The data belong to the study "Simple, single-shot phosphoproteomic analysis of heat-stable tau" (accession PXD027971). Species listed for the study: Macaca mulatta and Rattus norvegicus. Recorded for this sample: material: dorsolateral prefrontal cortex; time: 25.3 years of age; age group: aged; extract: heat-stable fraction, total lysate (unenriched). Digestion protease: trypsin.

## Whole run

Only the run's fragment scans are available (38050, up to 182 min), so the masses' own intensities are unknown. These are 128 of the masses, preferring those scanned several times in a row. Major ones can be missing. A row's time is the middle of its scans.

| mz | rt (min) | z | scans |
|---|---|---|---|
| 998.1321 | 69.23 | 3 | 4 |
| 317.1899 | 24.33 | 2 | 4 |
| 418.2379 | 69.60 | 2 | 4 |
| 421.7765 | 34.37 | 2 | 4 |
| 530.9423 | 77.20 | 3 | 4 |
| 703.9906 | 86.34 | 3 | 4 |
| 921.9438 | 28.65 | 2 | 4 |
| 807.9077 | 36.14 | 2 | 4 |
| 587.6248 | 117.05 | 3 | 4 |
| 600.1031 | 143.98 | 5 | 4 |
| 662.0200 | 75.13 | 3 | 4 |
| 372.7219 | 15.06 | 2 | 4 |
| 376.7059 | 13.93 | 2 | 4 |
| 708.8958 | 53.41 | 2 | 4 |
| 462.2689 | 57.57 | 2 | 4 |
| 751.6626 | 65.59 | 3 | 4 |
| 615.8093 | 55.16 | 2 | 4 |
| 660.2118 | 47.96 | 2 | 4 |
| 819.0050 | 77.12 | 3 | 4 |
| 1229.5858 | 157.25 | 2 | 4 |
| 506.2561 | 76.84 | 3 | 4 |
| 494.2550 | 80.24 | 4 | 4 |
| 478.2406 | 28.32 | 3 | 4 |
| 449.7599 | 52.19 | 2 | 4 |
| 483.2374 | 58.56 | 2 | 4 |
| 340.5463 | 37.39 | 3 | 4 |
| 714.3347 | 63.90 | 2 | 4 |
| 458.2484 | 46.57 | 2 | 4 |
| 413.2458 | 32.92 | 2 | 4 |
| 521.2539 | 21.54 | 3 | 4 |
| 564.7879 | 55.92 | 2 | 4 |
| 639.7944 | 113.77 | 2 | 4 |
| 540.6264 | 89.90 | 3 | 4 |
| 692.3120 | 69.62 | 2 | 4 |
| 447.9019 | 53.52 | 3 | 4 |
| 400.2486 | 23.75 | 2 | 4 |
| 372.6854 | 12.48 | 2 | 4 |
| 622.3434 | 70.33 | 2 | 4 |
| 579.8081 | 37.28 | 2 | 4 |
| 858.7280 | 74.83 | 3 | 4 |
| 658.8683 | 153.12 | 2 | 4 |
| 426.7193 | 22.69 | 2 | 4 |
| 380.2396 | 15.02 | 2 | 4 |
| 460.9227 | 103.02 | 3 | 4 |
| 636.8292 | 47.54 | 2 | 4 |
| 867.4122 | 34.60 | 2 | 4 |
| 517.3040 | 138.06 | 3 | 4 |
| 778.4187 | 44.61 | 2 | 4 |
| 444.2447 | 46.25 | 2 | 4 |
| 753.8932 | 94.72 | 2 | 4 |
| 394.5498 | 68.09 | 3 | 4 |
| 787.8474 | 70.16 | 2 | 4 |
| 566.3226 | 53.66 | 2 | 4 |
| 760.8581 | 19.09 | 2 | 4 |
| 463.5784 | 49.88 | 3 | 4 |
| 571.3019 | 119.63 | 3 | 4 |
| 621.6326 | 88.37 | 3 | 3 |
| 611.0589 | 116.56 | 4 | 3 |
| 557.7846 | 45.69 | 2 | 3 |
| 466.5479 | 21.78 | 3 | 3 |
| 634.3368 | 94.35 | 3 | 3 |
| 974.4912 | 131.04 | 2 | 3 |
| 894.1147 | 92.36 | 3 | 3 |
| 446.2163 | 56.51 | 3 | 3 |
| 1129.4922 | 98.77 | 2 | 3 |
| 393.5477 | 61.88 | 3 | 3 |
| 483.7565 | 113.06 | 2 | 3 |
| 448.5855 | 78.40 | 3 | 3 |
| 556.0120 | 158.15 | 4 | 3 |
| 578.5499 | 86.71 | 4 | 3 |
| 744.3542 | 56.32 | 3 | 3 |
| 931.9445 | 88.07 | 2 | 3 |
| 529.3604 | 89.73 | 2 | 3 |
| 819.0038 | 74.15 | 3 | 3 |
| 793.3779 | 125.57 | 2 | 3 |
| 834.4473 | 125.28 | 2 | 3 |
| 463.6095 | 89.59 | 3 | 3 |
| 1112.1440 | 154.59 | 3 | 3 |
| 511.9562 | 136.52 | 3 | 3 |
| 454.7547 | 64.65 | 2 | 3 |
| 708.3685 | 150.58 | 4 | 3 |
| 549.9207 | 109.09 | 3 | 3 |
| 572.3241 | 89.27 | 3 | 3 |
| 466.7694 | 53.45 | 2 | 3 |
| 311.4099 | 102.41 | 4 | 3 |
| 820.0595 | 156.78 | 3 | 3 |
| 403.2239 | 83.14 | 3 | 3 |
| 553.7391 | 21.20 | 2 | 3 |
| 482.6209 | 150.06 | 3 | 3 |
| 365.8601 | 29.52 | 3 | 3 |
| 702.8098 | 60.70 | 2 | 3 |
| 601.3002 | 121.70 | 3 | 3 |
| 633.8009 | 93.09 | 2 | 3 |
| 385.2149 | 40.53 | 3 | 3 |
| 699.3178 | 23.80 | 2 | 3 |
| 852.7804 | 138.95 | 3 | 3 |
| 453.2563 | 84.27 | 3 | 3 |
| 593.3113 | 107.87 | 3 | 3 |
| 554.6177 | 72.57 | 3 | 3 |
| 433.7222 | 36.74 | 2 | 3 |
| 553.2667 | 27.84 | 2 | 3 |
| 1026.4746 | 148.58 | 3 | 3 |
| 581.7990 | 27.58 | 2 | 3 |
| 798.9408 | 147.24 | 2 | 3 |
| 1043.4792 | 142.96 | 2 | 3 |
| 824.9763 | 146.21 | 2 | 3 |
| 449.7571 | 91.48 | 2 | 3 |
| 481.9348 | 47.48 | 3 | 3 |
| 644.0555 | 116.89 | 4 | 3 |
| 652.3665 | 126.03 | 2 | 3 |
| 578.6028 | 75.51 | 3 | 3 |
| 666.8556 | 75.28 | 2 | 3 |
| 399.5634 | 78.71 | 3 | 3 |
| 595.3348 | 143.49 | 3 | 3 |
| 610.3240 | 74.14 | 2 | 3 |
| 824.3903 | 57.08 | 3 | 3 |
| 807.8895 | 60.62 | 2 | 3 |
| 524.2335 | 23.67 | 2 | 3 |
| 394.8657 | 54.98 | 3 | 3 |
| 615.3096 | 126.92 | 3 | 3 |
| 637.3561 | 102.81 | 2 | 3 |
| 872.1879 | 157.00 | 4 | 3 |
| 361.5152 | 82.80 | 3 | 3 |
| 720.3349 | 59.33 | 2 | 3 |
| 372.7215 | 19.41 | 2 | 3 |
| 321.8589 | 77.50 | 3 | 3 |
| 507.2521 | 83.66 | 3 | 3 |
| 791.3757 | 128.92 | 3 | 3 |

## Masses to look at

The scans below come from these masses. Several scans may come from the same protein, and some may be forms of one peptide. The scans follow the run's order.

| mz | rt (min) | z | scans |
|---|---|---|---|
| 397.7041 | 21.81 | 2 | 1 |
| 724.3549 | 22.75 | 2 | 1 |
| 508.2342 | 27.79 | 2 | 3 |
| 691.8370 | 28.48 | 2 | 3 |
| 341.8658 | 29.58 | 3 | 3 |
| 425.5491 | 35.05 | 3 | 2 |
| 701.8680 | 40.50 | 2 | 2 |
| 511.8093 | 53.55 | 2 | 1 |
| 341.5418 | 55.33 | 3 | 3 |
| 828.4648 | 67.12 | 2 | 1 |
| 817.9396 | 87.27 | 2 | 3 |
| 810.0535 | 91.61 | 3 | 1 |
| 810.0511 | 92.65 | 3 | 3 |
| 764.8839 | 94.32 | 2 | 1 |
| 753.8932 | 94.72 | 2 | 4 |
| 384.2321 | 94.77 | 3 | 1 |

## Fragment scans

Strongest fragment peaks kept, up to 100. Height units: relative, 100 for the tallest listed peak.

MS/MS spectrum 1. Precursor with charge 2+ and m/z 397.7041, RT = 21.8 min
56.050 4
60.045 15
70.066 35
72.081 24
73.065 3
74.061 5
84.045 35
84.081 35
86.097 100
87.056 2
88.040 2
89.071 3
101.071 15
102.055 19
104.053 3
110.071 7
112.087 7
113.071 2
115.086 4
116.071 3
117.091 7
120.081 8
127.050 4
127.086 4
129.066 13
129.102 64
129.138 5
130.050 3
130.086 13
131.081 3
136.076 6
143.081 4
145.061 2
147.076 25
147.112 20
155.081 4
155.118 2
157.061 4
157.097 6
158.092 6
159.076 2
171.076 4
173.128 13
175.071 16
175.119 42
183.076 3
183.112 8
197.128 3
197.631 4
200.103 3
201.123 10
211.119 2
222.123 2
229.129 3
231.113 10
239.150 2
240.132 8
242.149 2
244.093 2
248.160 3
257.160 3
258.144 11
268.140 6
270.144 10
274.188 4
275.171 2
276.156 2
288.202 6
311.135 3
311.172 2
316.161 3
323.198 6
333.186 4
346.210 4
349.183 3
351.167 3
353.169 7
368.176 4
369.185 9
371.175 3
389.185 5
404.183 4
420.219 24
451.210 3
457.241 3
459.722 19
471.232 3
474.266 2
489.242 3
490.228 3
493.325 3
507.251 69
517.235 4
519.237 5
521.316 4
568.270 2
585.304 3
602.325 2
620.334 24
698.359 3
Peak labels:
| m/z | ion |
|---|---|
| 175.12 | y_1 |
| 333.19 | y_3 |
| 420.22 | y_4 |
| 507.25 | y_5 |
| 620.33 | y_6 |
| 175.07 | b_2 |
| 158.09 | y_1-NH3 |
| 229.13 | y_2-NH3 |
| 316.16 | y_3-NH3 |
| 489.24 | y_5-H2O |
| 490.23 | y_5-NH3 |
| 602.33 | y_6-H2O |
| 157.06 | b_2-H2O |
| 270.14 | b_3-H2O |
| 60.05 | a_1 |
| 147.08 | a_2 |
| 389.19 | p-NH3^2+ |
| 86.10 | imm L/I |
| 112.09 | imm R-NH3 |
Sequences that fit:
#1 SSLSSSAR | almost certain, 99%
From: Microtubule-associated protein (EGK_04746, G7N8T0)

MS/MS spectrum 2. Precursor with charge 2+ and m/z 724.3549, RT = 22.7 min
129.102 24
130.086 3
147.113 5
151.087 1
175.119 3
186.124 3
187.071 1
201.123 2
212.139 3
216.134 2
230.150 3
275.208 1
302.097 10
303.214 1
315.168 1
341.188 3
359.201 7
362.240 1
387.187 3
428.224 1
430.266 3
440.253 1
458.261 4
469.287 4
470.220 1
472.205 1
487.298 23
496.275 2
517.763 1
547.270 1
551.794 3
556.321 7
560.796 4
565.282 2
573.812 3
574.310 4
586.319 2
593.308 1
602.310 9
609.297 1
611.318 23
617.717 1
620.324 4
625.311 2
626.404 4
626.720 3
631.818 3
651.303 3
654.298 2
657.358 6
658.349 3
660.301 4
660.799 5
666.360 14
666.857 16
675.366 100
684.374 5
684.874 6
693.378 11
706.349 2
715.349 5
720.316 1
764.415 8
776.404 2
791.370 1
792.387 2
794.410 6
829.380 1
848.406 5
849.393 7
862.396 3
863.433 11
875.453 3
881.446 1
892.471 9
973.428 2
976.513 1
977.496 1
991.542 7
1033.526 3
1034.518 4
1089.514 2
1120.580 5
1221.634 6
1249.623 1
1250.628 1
Peak labels:
| m/z | ion |
|---|---|
| 147.11 | y_1 |
| 303.21 | y_2 |
| 487.30 | y_4 |
| 654.30 | y_5 |
| 862.40 | y_7 |
| 1089.51 | y_9 |
| 660.30 | y_11^2+ |
| 230.15 | b_2 |
| 458.26 | b_4 |
| 586.32 | b_5 |
| 657.36 | b_6 |
| 794.41 | b_7 |
| 651.30 | b_11^2+ |
| 129.10 | y_1-H2O |
| 130.09 | y_1-NH3 |
| 469.29 | y_4-H2O |
| 556.32 | y_5-H3PO4 |
| 693.38 | y_6-H3PO4 |
| 764.42 | y_7-H3PO4 |
| 892.47 | y_8-H3PO4 |
| 973.43 | y_8-NH3 |
| 991.54 | y_9-H3PO4 |
| 496.28 | y_9-H3PO4^2+ |
| 1120.58 | y_10-H3PO4 |
| 560.80 | y_10-H3PO4^2+ |
| 1221.63 | y_11-H3PO4 |
| 611.32 | y_11-H3PO4^2+ |
| 212.14 | b_2-H2O |
| 440.25 | b_4-H2O |
| 776.40 | b_7-H2O |
| 863.43 | b_8-H3PO4 |
| 472.21 | b_8-H2O^2+ |
| 602.31 | b_11-H3PO4^2+ |
| 430.27 | a_4 |
| 675.37 | p-H3PO4^2+ |
| 715.35 | p-H2O^2+ |
| 660.80 | y_11^2+ isotope |
Sequences that fit:
#1 KTEVQAHS(ph)PSRK | highly likely, 85%
#2 KTEVQAHSPS(ph)RK | less likely, 15%
From: Microtubule-associated protein (EGK_04746, G7N8T0)
Likely also present: ADDLGKGGNEESKK (2+, m/z 724.36): b_2 187.07, y_2 275.21, b_3 302.10, y_3 362.24, y_5 620.32, y_8 848.41, y_10 1033.53

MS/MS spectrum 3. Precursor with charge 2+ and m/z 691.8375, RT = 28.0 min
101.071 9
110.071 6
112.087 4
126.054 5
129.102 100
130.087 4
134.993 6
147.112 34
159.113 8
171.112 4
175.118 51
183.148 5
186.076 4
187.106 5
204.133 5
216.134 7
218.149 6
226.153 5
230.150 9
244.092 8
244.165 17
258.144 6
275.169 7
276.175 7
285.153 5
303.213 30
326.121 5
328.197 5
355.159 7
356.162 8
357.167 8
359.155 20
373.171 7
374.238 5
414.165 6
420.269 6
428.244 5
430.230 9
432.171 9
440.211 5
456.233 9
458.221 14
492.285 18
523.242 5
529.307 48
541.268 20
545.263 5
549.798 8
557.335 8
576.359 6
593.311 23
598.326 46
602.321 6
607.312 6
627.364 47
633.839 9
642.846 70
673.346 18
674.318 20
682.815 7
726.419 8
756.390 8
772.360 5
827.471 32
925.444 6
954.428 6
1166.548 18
Peak labels:
| m/z | ion |
|---|---|
| 175.12 | y_1 |
| 303.21 | y_2 |
| 529.31 | y_4 |
| 925.44 | y_7 |
| 541.27 | y_9^2+ |
| 187.11 | b_2 |
| 359.16 | b_4 |
| 458.22 | b_5 |
| 598.33 | y_5-H3PO4 |
| 726.42 | y_6-H3PO4 |
| 827.47 | y_7-H3PO4 |
| 492.29 | y_9-H3PO4^2+ |
| 549.80 | y_10-H3PO4^2+ |
| 593.31 | y_11-H3PO4^2+ |
| 440.21 | b_5-H2O |
| 756.39 | b_8-H3PO4 |
| 159.11 | a_2 |
| 430.23 | a_5 |
| 642.85 | p-H3PO4^2+ |
| 230.15 | internal TK |
| 258.14 | internal EK |
| 373.17 | internal DGVT |
| 112.09 | imm R-NH3 |
Sequences that fit:
#1 VSDGVTKS(ph)PEKR | almost certain, 99%
From: Microtubule-associated protein (EGK_04746, G7N8T0)

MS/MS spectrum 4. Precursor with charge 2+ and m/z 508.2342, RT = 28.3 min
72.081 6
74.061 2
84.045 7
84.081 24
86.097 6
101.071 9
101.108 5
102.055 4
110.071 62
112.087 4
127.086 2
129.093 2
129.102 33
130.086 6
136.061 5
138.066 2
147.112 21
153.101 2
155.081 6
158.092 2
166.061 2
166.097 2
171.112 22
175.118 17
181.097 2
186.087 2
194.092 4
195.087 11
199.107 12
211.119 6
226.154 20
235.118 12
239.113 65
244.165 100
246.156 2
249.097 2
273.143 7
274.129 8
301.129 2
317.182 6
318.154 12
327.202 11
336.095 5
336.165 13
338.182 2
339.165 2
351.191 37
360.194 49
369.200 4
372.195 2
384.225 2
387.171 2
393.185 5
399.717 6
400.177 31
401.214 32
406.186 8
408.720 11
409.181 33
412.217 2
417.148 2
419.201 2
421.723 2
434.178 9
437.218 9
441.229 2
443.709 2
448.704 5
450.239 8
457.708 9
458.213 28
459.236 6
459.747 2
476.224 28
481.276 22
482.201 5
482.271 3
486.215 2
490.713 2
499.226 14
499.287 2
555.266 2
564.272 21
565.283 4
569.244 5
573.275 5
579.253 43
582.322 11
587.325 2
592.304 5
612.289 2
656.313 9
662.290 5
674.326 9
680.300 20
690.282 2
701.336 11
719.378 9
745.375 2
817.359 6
Peak labels:
| m/z | ion |
|---|---|
| 147.11 | y_1 |
| 244.17 | y_2 |
| 482.20 | y_4 |
| 579.25 | y_5 |
| 680.30 | y_6 |
| 817.36 | y_7 |
| 409.18 | y_7^2+ |
| 457.71 | y_8^2+ |
| 199.11 | b_2 |
| 336.17 | b_3 |
| 437.22 | b_4 |
| 129.10 | y_1-H2O |
| 130.09 | y_1-NH3 |
| 226.15 | y_2-H2O |
| 327.20 | y_3-H3PO4 |
| 384.23 | y_4-H3PO4 |
| 481.28 | y_5-H3PO4 |
| 582.32 | y_6-H3PO4 |
| 662.29 | y_6-H2O |
| 719.38 | y_7-H3PO4 |
| 360.19 | y_7-H3PO4^2+ |
| 400.18 | y_7-H2O^2+ |
| 408.72 | y_8-H3PO4^2+ |
| 448.70 | y_8-H2O^2+ |
| 181.10 | b_2-H2O |
| 318.15 | b_3-H2O |
| 419.20 | b_4-H2O |
| 573.28 | b_6-H2O |
| 674.33 | b_7-H3PO4 |
| 74.06 | a_1 |
| 171.11 | a_2 |
| 499.23 | p-H2O^2+ |
| 127.09 | internal PG-CO |
| 155.08 | internal PG |
| 211.12 | internal HT-CO |
| 235.12 | internal PH |
| 239.11 | internal HT |
| 336.10 | internal PGT(ph) |
| 393.19 | internal HTPG |
| 84.08 | imm K-NH3 |
| 101.11 | imm K |
| 110.07 | imm H |
Sequences that fit:
#1 TPHTPGT(ph)PK | almost certain, 99%
From: Microtubule-associated protein (EGK_04746, G7N8T0)

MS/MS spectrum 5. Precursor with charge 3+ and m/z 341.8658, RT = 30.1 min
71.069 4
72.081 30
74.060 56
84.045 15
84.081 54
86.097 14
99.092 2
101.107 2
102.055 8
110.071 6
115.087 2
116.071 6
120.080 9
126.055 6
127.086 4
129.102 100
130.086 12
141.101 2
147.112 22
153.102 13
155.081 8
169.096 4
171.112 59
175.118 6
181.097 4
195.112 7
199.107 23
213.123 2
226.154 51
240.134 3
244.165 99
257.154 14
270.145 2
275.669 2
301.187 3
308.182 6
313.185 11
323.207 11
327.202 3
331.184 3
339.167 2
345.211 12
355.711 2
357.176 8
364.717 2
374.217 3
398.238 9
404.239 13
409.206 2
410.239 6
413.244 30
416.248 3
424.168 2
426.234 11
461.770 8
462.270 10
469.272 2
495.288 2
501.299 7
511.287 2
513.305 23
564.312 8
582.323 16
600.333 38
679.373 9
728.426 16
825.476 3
Peak labels:
| m/z | ion |
|---|---|
| 147.11 | y_1 |
| 74.06 | y_1^2+ |
| 244.17 | y_2 |
| 345.21 | y_3 |
| 416.25 | y_4 |
| 513.31 | y_5 |
| 257.15 | y_5^2+ |
| 600.33 | y_6 |
| 728.43 | y_7 |
| 364.72 | y_7^2+ |
| 825.48 | y_8 |
| 413.24 | y_8^2+ |
| 461.77 | y_9^2+ |
| 308.18 | y_9^3+ |
| 199.11 | b_2 |
| 511.29 | b_5 |
| 679.37 | b_7 |
| 129.10 | y_1-H2O |
| 130.09 | y_1-NH3 |
| 226.15 | y_2-H2O |
| 327.20 | y_3-H2O |
| 398.24 | y_4-H2O |
| 495.29 | y_5-H2O |
| 582.32 | y_6-H2O |
| 355.71 | y_7-H2O^2+ |
| 404.24 | y_8-H2O^2+ |
| 181.10 | b_2-H2O |
| 331.18 | b_7-H2O^2+ |
| 171.11 | a_2 |
| 141.10 | internal PA-CO |
| 169.10 | internal PA |
| 195.11 | internal PP |
| 270.15 | internal PAT |
| 313.19 | internal PKS |
| 323.21 | internal PPK |
| 357.18 | internal SPAT |
| 410.24 | internal PPKS |
| 84.08 | imm K-NH3 |
| 101.11 | imm K |
Sequences that fit:
#1 TPPKSPATPK | almost certain, 99%
From: Microtubule-associated protein (EGK_04746, G7N8T0)

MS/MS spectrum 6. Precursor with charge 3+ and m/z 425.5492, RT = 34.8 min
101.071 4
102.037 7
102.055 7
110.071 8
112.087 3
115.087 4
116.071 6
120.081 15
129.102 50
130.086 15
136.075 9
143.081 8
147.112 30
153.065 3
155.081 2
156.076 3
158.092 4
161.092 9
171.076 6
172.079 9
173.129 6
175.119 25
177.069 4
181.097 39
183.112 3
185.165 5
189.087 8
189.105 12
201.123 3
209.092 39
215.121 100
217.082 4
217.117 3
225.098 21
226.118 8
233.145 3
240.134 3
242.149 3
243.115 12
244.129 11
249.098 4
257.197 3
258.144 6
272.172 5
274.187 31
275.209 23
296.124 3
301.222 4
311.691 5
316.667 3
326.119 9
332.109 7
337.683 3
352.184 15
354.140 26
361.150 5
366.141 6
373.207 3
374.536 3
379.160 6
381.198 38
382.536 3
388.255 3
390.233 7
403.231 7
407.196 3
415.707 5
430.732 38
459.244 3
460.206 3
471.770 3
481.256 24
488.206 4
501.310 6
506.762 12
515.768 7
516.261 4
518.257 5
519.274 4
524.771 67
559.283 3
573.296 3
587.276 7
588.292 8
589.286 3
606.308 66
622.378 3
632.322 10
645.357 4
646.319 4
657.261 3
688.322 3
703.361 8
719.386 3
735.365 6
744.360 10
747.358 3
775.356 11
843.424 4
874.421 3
Peak labels:
| m/z | ion |
|---|---|
| 175.12 | y_1 |
| 274.19 | y_2 |
| 403.23 | y_3 |
| 518.26 | y_4 |
| 337.68 | y_5^2+ |
| 381.20 | y_6^2+ |
| 430.73 | y_7^2+ |
| 481.26 | y_8^2+ |
| 524.77 | y_9^2+ |
| 573.30 | y_10^2+ |
| 382.54 | y_10^3+ |
| 158.09 | y_1-NH3 |
| 744.36 | y_6-NH3 |
| 843.42 | y_7-NH3 |
| 515.77 | y_9-H2O^2+ |
| 516.26 | y_9-NH3^2+ |
| 209.09 | b_2-H2O |
| 296.12 | b_3-H2O |
| 102.06 | a_1 |
| 488.21 | internal SRDE |
| 112.09 | imm R-NH3 |
Sequences that fit:
#1 EPSTVSRDEVR | almost certain, 99%
From: Microtubule-associated protein (EGK_04746, G7N8T0)

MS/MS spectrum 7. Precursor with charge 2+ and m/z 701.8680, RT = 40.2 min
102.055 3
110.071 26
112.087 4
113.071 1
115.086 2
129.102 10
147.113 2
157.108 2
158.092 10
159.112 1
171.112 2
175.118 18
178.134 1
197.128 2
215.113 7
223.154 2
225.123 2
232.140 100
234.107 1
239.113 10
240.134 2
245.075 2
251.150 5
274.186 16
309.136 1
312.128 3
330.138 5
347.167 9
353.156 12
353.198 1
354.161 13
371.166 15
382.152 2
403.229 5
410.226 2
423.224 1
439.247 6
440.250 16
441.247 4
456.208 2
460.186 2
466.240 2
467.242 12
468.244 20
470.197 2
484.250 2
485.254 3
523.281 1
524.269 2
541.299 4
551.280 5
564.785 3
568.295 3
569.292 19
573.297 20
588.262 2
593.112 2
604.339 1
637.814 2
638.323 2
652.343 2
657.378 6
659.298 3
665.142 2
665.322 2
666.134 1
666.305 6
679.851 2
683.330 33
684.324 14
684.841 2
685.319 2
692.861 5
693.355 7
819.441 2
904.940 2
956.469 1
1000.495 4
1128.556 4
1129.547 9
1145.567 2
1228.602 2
Against scan 6, the neutral mass is about 128.10 Da heavier. The peaks in common include that scan's y_1, y_2, y_3 and y_10^2+.
Peak labels:
| m/z | ion |
|---|---|
| 175.12 | y_1 |
| 274.19 | y_2 |
| 403.23 | y_3 |
| 573.30 | y_10^2+ |
| 637.81 | y_11^2+ |
| 1000.50 | b_9 |
| 1129.55 | b_10 |
| 1228.60 | b_11 |
| 157.11 | y_1-H2O |
| 158.09 | y_1-NH3 |
| 1128.56 | y_10-NH3 |
| 564.79 | y_10-NH3^2+ |
| 240.13 | b_2-H2O |
| 692.86 | p-H2O^2+ |
| 693.36 | p-NH3^2+ |
| 102.06 | imm E |
| 112.09 | imm R-NH3 |
Sequences that fit:
#1 KEPSTVSRDEVR | highly likely, 90%
From: Microtubule-associated protein (EGK_04746, G7N8T0)

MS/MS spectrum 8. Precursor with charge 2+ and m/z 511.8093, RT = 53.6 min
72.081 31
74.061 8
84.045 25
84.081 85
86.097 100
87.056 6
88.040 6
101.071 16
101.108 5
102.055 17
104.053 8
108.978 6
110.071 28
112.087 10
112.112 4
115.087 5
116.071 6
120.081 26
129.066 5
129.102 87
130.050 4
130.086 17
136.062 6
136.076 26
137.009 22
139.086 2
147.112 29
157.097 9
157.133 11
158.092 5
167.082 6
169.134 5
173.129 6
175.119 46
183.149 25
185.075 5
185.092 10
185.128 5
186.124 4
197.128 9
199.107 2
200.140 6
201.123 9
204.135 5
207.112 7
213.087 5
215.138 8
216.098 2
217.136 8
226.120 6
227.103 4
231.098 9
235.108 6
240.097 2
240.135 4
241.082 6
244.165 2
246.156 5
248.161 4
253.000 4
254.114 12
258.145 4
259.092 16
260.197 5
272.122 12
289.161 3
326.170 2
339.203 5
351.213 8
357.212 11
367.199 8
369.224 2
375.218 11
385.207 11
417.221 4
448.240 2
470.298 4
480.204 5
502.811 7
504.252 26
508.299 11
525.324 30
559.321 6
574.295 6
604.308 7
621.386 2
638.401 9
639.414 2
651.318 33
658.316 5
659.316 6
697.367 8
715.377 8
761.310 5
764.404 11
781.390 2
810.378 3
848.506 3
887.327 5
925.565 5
Peak labels:
| m/z | ion |
|---|---|
| 175.12 | y_1 |
| 525.32 | y_4 |
| 638.40 | y_5 |
| 925.57 | y_8 |
| 185.09 | b_2 |
| 272.12 | b_3 |
| 385.21 | b_4 |
| 848.51 | b_8 |
| 158.09 | y_1-NH3 |
| 508.30 | y_4-NH3 |
| 621.39 | y_5-NH3 |
| 167.08 | b_2-H2O |
| 254.11 | b_3-H2O |
| 367.20 | b_4-H2O |
| 157.10 | a_2 |
| 357.21 | a_4 |
| 502.81 | p-H2O^2+ |
| 351.21 | internal PPR |
| 86.10 | imm L/I |
| 112.09 | imm R-NH3 |
Sequences that fit:
#1 PSSILPPRR | almost certain, 99%
From: Microtubule-associated protein (EGK_04746, G7N8T0)

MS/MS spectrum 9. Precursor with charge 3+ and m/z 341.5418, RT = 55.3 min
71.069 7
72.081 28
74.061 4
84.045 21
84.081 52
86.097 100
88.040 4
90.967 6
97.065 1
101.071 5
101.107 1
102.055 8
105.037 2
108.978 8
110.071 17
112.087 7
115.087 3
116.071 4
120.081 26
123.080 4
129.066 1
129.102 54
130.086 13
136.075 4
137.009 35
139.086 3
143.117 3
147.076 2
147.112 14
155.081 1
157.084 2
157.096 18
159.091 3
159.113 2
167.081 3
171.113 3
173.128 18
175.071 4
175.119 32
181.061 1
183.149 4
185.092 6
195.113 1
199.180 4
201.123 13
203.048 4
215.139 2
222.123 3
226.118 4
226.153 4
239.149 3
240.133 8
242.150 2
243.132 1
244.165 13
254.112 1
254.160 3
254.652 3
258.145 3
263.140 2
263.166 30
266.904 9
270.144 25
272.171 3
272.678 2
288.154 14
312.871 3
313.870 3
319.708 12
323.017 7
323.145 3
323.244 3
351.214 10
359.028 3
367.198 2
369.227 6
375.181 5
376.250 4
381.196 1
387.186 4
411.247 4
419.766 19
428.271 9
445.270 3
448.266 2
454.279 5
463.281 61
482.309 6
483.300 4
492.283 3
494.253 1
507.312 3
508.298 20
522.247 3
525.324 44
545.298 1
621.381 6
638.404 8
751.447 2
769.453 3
Same neutral mass as scan 8, in a different charge state, but 2 min later. Shared peaks include scan 8's b_2, y_1, y_4 and y_5.
Peak labels:
| m/z | ion |
|---|---|
| 175.12 | y_1 |
| 428.27 | y_3 |
| 525.32 | y_4 |
| 263.17 | y_4^2+ |
| 638.40 | y_5 |
| 319.71 | y_5^2+ |
| 376.25 | y_6^2+ |
| 419.77 | y_7^2+ |
| 463.28 | y_8^2+ |
| 185.09 | b_2 |
| 411.25 | y_3-NH3 |
| 507.31 | y_4-H2O |
| 508.30 | y_4-NH3 |
| 254.65 | y_4-NH3^2+ |
| 621.38 | y_5-NH3 |
| 454.28 | y_8-H2O^2+ |
| 167.08 | b_2-H2O |
| 254.11 | b_3-H2O |
| 367.20 | b_4-H2O |
| 157.10 | a_2 |
| 147.08 | internal SS-CO |
| 173.13 | internal SI-CO |
| 175.07 | internal SS |
| 195.11 | internal PP |
| 201.12 | internal SI |
| 254.16 | internal PR |
| 270.14 | internal SSI-H2O |
| 288.15 | internal SSI |
| 351.21 | internal PPR |
| 86.10 | imm L/I |
| 112.09 | imm R-NH3 |
Sequences that fit:
#1 PSSILPPRR | almost certain, 99%
From: Microtubule-associated protein (EGK_04746, G7N8T0)

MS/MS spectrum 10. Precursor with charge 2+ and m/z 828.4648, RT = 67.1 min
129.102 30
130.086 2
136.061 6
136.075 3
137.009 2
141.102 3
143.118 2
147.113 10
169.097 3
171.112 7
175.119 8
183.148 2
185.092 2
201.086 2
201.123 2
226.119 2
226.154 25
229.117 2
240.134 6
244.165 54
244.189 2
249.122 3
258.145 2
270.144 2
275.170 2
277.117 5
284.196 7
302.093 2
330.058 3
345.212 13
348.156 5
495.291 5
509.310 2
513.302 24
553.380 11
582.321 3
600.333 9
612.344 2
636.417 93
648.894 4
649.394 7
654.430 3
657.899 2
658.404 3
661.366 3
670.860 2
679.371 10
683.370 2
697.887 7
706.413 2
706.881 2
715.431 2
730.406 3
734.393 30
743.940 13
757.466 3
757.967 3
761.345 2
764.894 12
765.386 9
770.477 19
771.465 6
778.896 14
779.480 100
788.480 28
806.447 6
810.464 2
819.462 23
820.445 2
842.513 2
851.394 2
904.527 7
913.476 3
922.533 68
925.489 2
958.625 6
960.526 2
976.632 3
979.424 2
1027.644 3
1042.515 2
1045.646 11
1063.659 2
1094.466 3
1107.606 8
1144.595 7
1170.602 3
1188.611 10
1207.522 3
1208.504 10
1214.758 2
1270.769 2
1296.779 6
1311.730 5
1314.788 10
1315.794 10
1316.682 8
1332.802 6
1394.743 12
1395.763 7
Relative to scan 5, this peptide measures about 632.34 Da heavier. Shared peaks include scan 5's y_1, y_2, y_3, y_5 and y_6.
Peak labels:
| m/z | ion |
|---|---|
| 147.11 | y_1 |
| 244.17 | y_2 |
| 345.21 | y_3 |
| 513.30 | y_5 |
| 600.33 | y_6 |
| 922.53 | y_9 |
| 171.11 | b_2 |
| 284.20 | b_3 |
| 553.38 | b_5 |
| 734.39 | b_6 |
| 706.88 | b_13^2+ |
| 129.10 | y_1-H2O |
| 130.09 | y_1-NH3 |
| 226.15 | y_2-H2O |
| 495.29 | y_5-H2O |
| 582.32 | y_6-H2O |
| 904.53 | y_9-H2O |
| 636.42 | b_6-H3PO4 |
| 958.63 | b_9-H3PO4 |
| 1045.65 | b_10-H3PO4 |
| 1314.79 | b_13-H3PO4 |
| 1394.74 | b_13-H2O |
| 657.90 | b_13-H3PO4^2+ |
| 143.12 | a_2 |
| 779.48 | p-H3PO4^2+ |
| 819.46 | p-H2O^2+ |
| 141.10 | internal PA-CO |
| 169.10 | internal PA |
| 185.09 | internal SP |
| 270.14 | internal PAT |
| 658.40 | b_13-H3PO4^2+ isotope |
| 1315.79 | b_13-H3PO4 isotope |
Sequences that fit:
#1 VAIIRT(ph)PPKSPATPK | highly likely, 95%
From: Microtubule-associated protein (EGK_04746, G7N8T0)

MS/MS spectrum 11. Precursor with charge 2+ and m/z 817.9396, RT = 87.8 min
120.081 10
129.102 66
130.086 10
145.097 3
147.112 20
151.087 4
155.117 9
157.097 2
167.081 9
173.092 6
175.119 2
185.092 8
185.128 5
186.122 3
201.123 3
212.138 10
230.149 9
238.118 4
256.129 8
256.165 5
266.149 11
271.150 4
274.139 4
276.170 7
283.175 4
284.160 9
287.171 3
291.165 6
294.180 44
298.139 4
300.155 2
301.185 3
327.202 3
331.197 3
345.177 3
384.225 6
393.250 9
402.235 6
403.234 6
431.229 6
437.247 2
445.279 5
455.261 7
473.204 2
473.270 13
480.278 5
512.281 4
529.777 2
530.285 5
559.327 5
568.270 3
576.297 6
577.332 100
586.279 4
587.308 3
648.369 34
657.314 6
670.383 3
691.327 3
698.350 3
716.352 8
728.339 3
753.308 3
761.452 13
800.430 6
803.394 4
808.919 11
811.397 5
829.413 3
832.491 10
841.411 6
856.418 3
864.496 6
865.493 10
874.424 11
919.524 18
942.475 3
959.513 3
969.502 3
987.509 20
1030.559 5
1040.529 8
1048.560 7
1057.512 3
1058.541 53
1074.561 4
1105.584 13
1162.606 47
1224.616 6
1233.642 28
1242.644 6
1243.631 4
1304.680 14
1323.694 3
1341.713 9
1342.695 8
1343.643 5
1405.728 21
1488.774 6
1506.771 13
Peak labels:
| m/z | ion |
|---|---|
| 147.11 | y_1 |
| 294.18 | y_2 |
| 393.25 | y_3 |
| 480.28 | y_4 |
| 577.33 | y_5 |
| 648.37 | y_6 |
| 761.45 | y_7 |
| 832.49 | y_8 |
| 919.52 | y_9 |
| 1048.56 | y_10 |
| 1105.58 | y_11 |
| 1162.61 | y_12 |
| 1233.64 | y_13 |
| 1304.68 | y_14 |
| 1405.73 | y_15 |
| 1506.77 | y_16 |
| 230.15 | b_2 |
| 331.20 | b_3 |
| 402.24 | b_4 |
| 473.27 | b_5 |
| 530.29 | b_6 |
| 587.31 | b_7 |
| 716.35 | b_8 |
| 803.39 | b_9 |
| 874.42 | b_10 |
| 987.51 | b_11 |
| 1058.54 | b_12 |
| 529.78 | b_12^2+ |
| 1488.77 | b_16 |
| 129.10 | y_1-H2O |
| 130.09 | y_1-NH3 |
| 276.17 | y_2-H2O |
| 559.33 | y_5-H2O |
| 1030.56 | y_10-H2O |
| 212.14 | b_2-H2O |
| 384.23 | b_4-H2O |
| 455.26 | b_5-H2O |
| 512.28 | b_6-H2O |
| 698.35 | b_8-H2O |
| 856.42 | b_10-H2O |
| 969.50 | b_11-H2O |
| 1040.53 | b_12-H2O |
| 1224.62 | b_14-H2O |
| 1323.69 | b_15-H2O |
| 959.51 | a_11 |
| 145.10 | internal TA-CO |
| 157.10 | internal PS-CO |
| 167.08 | internal PS-H2O |
| 173.09 | internal TA |
| 185.09 | internal PS |
| 185.13 | internal AL |
| 238.12 | internal APS-H2O |
| 256.13 | internal APS |
| 256.17 | internal ALA |
| 266.15 | internal PSV-H2O |
| 274.14 | internal TTA |
| 284.16 | internal PSV |
| 345.18 | internal TTAA |
| 431.23 | internal PSVF |
| 120.08 | imm F |
Sequences that fit:
#1 KTTAAGGESALAPSVFK | almost certain, 99%
From: Microtubule-associated protein (EGK_04746, G7N8T0)

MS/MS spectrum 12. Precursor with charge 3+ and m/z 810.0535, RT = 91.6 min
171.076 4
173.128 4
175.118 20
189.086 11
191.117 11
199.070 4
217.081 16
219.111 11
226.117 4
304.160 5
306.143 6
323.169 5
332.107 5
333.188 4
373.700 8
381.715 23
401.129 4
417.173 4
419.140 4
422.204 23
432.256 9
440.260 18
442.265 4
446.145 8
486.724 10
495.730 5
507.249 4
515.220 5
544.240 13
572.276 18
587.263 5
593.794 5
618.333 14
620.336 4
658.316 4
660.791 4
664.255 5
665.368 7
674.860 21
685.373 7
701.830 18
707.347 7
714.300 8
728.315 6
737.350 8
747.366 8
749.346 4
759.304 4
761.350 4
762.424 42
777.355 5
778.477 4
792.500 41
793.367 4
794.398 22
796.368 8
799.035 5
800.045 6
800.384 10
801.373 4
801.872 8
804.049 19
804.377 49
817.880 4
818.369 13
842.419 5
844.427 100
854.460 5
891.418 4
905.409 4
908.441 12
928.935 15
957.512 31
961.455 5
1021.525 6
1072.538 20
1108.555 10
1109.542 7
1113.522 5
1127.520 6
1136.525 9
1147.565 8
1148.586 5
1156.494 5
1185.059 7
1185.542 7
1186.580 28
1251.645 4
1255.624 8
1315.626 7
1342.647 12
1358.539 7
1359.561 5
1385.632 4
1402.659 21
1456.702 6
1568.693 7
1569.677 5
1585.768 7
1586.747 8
Against scan 1, this peptide measures about 1633.75 Da heavier. Shared peaks include scan 1's y_1, y_3, y_5 and y_6.
Peak labels:
| m/z | ion |
|---|---|
| 175.12 | y_1 |
| 333.19 | y_3 |
| 507.25 | y_5 |
| 620.34 | y_6 |
| 794.40 | y_8 |
| 908.44 | y_9 |
| 1021.53 | y_10 |
| 1108.56 | y_11 |
| 1255.62 | y_12 |
| 1342.65 | y_13 |
| 1456.70 | y_14 |
| 1585.77 | y_15 |
| 793.37 | y_15^2+ |
| 928.94 | y_17^2+ |
| 1136.53 | y_22^2+ |
| 572.28 | b_6 |
| 422.20 | b_8^2+ |
| 486.72 | b_9^2+ |
| 587.26 | b_11^2+ |
| 660.79 | b_12^2+ |
| 817.88 | b_15^2+ |
| 961.46 | b_18^2+ |
| 1127.52 | b_22^2+ |
| 891.42 | y_9-NH3 |
| 1568.69 | y_15-NH3 |
| 1156.49 | b_11-NH3 |
| 804.05 | p-H2O^3+ |
| 804.38 | p-NH3^3+ |
| 515.22 | internal RDEN |
Sequences that fit:
#1 RGVSGDRDENSFSLNSSLSSSAR | almost certain, 99%
From: Microtubule-associated protein (EGK_04746, G7N8T0)

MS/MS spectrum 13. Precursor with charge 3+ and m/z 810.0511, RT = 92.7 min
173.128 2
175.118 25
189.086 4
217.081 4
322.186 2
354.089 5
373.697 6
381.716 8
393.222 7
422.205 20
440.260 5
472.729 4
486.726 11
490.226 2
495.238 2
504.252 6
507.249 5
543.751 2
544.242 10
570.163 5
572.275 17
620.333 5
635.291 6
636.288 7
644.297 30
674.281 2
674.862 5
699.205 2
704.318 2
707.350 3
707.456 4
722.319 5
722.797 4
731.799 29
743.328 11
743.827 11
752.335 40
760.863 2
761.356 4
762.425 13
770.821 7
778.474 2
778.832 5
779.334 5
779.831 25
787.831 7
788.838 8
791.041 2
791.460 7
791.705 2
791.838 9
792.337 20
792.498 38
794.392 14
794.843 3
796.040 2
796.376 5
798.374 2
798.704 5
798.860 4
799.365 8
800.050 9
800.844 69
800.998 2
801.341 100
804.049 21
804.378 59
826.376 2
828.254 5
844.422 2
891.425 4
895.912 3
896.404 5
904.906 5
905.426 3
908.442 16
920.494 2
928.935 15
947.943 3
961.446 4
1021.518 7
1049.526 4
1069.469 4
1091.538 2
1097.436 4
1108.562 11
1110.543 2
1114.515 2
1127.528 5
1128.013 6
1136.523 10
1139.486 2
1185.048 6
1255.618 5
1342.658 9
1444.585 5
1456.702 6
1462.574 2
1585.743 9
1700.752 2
The same precursor as scan 12. Recurring here: that scan's y_10, y_11, y_12, y_13, y_14, y_15, y_17^2+ and y_22^2+.
Peak labels:
| m/z | ion |
|---|---|
| 175.12 | y_1 |
| 507.25 | y_5 |
| 620.33 | y_6 |
| 794.39 | y_8 |
| 908.44 | y_9 |
| 1021.52 | y_10 |
| 1108.56 | y_11 |
| 1255.62 | y_12 |
| 1342.66 | y_13 |
| 1456.70 | y_14 |
| 1585.74 | y_15 |
| 1700.75 | y_16 |
| 928.94 | y_17^2+ |
| 1136.52 | y_22^2+ |
| 572.28 | b_6 |
| 422.21 | b_8^2+ |
| 486.73 | b_9^2+ |
| 543.75 | b_10^2+ |
| 704.32 | b_13^2+ |
| 760.86 | b_14^2+ |
| 904.91 | b_17^2+ |
| 961.45 | b_18^2+ |
| 1127.53 | b_22^2+ |
| 490.23 | y_5-NH3 |
| 891.43 | y_9-NH3 |
| 1091.54 | y_11-NH3 |
| 1128.01 | y_22-NH3^2+ |
| 826.38 | b_8-NH3 |
| 1069.47 | b_10-NH3 |
| 752.34 | b_14-NH3^2+ |
| 895.91 | b_17-H2O^2+ |
| 896.40 | b_17-NH3^2+ |
| 804.05 | p-H2O^3+ |
| 804.38 | p-NH3^3+ |
Sequences that fit:
#1 RGVSGDRDENSFSLNSSLSSSAR | almost certain, 99%
From: Microtubule-associated protein (EGK_04746, G7N8T0)

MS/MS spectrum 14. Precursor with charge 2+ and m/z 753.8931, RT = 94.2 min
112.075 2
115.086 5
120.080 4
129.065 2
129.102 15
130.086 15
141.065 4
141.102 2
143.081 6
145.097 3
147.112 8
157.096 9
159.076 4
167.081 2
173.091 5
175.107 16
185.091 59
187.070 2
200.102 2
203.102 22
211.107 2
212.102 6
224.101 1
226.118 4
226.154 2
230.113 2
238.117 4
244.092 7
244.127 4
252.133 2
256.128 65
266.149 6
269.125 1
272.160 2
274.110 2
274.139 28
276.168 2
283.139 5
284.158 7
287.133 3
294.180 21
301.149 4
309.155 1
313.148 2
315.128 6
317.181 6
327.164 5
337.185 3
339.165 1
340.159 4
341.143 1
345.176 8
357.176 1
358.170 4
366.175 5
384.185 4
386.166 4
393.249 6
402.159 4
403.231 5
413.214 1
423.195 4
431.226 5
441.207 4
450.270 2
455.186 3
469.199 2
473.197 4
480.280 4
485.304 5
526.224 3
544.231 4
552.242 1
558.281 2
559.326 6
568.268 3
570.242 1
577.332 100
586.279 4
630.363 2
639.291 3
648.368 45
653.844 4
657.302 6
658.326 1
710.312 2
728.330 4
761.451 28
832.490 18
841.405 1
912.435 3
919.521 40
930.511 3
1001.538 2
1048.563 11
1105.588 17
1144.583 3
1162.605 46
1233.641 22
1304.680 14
Compared with scan 11, the neutral mass is about 128.09 Da lighter. Shared peaks include scan 11's y_7, y_8, y_9, y_10, y_11, y_12, y_13 and y_14. Shifted by that mass: scan 11's b_3 to 203.10 (b_2 here), b_4 to 274.14 (b_3 here), b_5 to 345.18 (b_4 here).
Peak labels:
| m/z | ion |
|---|---|
| 147.11 | y_1 |
| 294.18 | y_2 |
| 393.25 | y_3 |
| 480.28 | y_4 |
| 577.33 | y_5 |
| 648.37 | y_6 |
| 761.45 | y_7 |
| 832.49 | y_8 |
| 919.52 | y_9 |
| 1048.56 | y_10 |
| 1105.59 | y_11 |
| 1162.61 | y_12 |
| 1233.64 | y_13 |
| 1304.68 | y_14 |
| 203.10 | b_2 |
| 274.14 | b_3 |
| 345.18 | b_4 |
| 129.10 | y_1-H2O |
| 130.09 | y_1-NH3 |
| 276.17 | y_2-H2O |
| 559.33 | y_5-H2O |
| 630.36 | y_6-H2O |
| 185.09 | b_2-H2O |
| 256.13 | b_3-H2O |
| 327.16 | b_4-H2O |
| 384.19 | b_5-H2O |
| 441.21 | b_6-H2O |
| 841.41 | b_10-H2O |
| 912.44 | b_11-H2O |
| 175.11 | a_2 |
| 317.18 | a_4 |
| 115.09 | internal AA-CO |
| 129.07 | internal AG |
| 141.07 | internal SA-H2O |
| 143.08 | internal AA |
| 145.10 | internal TA-CO |
| 159.08 | internal SA |
| 173.09 | internal TA |
| 187.07 | internal GE |
| 200.10 | internal AAG |
| 226.12 | internal TAA-H2O |
| 244.09 | internal GGE |
| 244.13 | internal TAA |
| 266.15 | internal PSV-H2O |
| 272.16 | internal SAL |
| 284.16 | internal PSV |
| 301.15 | internal TAAG |
| 315.13 | internal AGGE |
| 431.23 | internal PSVF |
| 120.08 | imm F |
Sequences that fit:
#1 TTAAGGESALAPSVFK | almost certain, 99%
From: Microtubule-associated protein (EGK_04746, G7N8T0)

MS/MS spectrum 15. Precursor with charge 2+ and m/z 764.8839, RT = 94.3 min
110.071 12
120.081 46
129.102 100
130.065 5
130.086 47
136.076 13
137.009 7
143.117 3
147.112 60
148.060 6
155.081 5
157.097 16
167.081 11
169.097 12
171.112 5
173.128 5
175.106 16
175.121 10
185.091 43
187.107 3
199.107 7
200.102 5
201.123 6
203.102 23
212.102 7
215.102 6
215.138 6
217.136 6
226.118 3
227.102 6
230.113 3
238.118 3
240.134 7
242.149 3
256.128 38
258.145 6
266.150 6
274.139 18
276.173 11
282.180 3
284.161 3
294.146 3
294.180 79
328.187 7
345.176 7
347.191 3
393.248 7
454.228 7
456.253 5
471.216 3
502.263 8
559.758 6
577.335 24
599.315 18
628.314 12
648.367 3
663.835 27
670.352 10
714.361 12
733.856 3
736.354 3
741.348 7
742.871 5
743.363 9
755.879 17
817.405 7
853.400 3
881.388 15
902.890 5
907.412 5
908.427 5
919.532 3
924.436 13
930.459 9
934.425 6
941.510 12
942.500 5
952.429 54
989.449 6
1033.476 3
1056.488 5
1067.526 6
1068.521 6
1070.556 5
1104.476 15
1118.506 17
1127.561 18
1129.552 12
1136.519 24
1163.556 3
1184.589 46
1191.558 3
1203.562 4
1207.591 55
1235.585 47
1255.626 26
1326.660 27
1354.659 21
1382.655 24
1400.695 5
Against scan 14, the neutral mass is about 21.98 Da heavier. The peaks in common include scan 14's b_3, b_4, y_1, y_2, y_3, y_5, y_6 and y_9. Moved by the same mass: that scan's y_10 to 1070.56, y_11 to 1127.56, y_12 to 1184.59, y_13 to 1255.63, y_14 to 1326.66.
Peak labels:
| m/z | ion |
|---|---|
| 147.11 | y_1 |
| 294.18 | y_2 |
| 393.25 | y_3 |
| 577.34 | y_5 |
| 648.37 | y_6 |
| 919.53 | y_9 |
| 1070.56 | y_10 |
| 1127.56 | y_11 |
| 1184.59 | y_12 |
| 1255.63 | y_13 |
| 628.31 | y_13^2+ |
| 1326.66 | y_14 |
| 663.84 | y_14^2+ |
| 714.36 | y_15^2+ |
| 203.10 | b_2 |
| 274.14 | b_3 |
| 345.18 | b_4 |
| 881.39 | b_10 |
| 952.43 | b_11 |
| 1136.52 | b_13 |
| 1235.59 | b_14 |
| 1382.66 | b_15 |
| 129.10 | y_1-H2O |
| 130.09 | y_1-NH3 |
| 185.09 | b_2-H2O |
| 256.13 | b_3-H2O |
| 934.43 | b_11-H2O |
| 1118.51 | b_13-H2O |
| 175.11 | a_2 |
| 853.40 | a_10 |
| 924.44 | a_11 |
| 1207.59 | a_14 |
| 1354.66 | a_15 |
| 755.88 | p-H2O^2+ |
| 169.10 | internal AP |
| 187.11 | internal SV |
| 200.10 | internal AAG |
| 266.15 | internal PSV-H2O |
| 282.18 | internal LAP |
| 284.16 | internal PSV |
| 120.08 | imm F |
Sequences that fit:
#1 TTAAGGESALAPSVFK, carrying a sodium ion in place of a proton (+21.982 Da) at an undetermined site | highly likely, 90%
From: Microtubule-associated protein (EGK_04746, G7N8T0)

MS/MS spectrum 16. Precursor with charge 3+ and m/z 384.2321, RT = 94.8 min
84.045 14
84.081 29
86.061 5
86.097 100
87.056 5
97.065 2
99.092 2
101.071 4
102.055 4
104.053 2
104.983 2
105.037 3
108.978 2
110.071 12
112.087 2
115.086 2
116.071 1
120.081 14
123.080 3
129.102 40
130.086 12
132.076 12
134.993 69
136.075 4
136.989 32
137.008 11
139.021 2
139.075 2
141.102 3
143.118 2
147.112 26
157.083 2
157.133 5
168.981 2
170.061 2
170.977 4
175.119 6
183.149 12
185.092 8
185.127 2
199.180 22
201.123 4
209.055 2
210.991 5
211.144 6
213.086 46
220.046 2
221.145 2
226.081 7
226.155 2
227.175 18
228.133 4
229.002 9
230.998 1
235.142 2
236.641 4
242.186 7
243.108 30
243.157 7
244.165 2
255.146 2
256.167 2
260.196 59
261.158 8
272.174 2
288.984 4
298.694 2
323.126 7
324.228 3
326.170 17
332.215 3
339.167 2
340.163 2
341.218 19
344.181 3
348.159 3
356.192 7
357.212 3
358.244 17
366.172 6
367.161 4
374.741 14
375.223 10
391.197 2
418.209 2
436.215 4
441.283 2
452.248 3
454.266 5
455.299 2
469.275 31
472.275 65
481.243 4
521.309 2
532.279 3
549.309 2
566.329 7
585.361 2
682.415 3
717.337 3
Peak labels:
| m/z | ion |
|---|---|
| 147.11 | y_1 |
| 260.20 | y_2 |
| 375.22 | y_3 |
| 472.28 | y_4 |
| 236.64 | y_4^2+ |
| 585.36 | y_5 |
| 682.42 | y_6 |
| 227.18 | b_2 |
| 341.22 | b_3 |
| 469.28 | b_4 |
| 566.33 | b_5 |
| 129.10 | y_1-H2O |
| 130.09 | y_1-NH3 |
| 242.19 | y_2-H2O |
| 357.21 | y_3-H2O |
| 454.27 | y_4-H2O |
| 452.25 | b_4-NH3 |
| 199.18 | a_2 |
| 441.28 | a_4 |
| 326.17 | internal LPD |
| 340.16 | internal NQP |
| 356.19 | internal INQ |
| 84.05 | imm Q-NH3 |
| 84.08 | imm K-NH3 |
| 86.10 | imm L/I |
| 87.06 | imm N |
| 101.07 | imm Q |
Sequences that fit:
#1 LINQPLPDLK | almost certain, 99%
From: Microtubule-associated protein (EGK_04746, G7N8T0)

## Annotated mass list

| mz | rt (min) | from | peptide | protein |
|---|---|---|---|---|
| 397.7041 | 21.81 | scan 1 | SSLSSSAR | Microtubule-associated protein (G7N8T0) |
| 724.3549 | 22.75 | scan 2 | KTEVQAHS(ph)PSRK (site uncertain) | Microtubule-associated protein (G7N8T0) |
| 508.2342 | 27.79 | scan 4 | TPHTPGT(ph)PK | Microtubule-associated protein (G7N8T0) |
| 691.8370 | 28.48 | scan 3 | VSDGVTKS(ph)PEKR | Microtubule-associated protein (G7N8T0) |
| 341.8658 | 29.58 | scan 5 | TPPKSPATPK | Microtubule-associated protein (G7N8T0) |
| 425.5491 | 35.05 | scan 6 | EPSTVSRDEVR | Microtubule-associated protein (G7N8T0) |
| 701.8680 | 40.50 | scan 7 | KEPSTVSRDEVR | Microtubule-associated protein (G7N8T0) |
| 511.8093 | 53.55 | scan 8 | PSSILPPRR | Microtubule-associated protein (G7N8T0) |
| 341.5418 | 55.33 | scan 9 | PSSILPPRR | Microtubule-associated protein (G7N8T0) |
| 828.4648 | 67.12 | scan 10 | VAIIRT(ph)PPKSPATPK | Microtubule-associated protein (G7N8T0) |
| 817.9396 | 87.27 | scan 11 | KTTAAGGESALAPSVFK | Microtubule-associated protein (G7N8T0) |
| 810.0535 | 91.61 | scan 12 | RGVSGDRDENSFSLNSSLSSSAR | Microtubule-associated protein (G7N8T0) |
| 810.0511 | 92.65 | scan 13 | RGVSGDRDENSFSLNSSLSSSAR | Microtubule-associated protein (G7N8T0) |
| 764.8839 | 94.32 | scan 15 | TTAAGGESALAPSVFK, carrying a sodium ion in place of a proton (+21.982 Da) at an undetermined site | Microtubule-associated protein (G7N8T0) |
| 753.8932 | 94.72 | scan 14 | TTAAGGESALAPSVFK | Microtubule-associated protein (G7N8T0) |
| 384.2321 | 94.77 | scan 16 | LINQPLPDLK | Microtubule-associated protein (G7N8T0) |

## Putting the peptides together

- Scans 1, 2, 3, 4, 5, 6, 7, 8, 9, 10, 11, 12, 13, 14, 15 and 16: 13 peptides of Microtubule-associated protein (EGK_04746, G7N8T0). These scans cover residues 1448-1459, 1473-1484, 1505-1521, 1527-1538, 1544-1574, 1625-1633, 1644-1658 and 1662-1671 of its 1827 residues.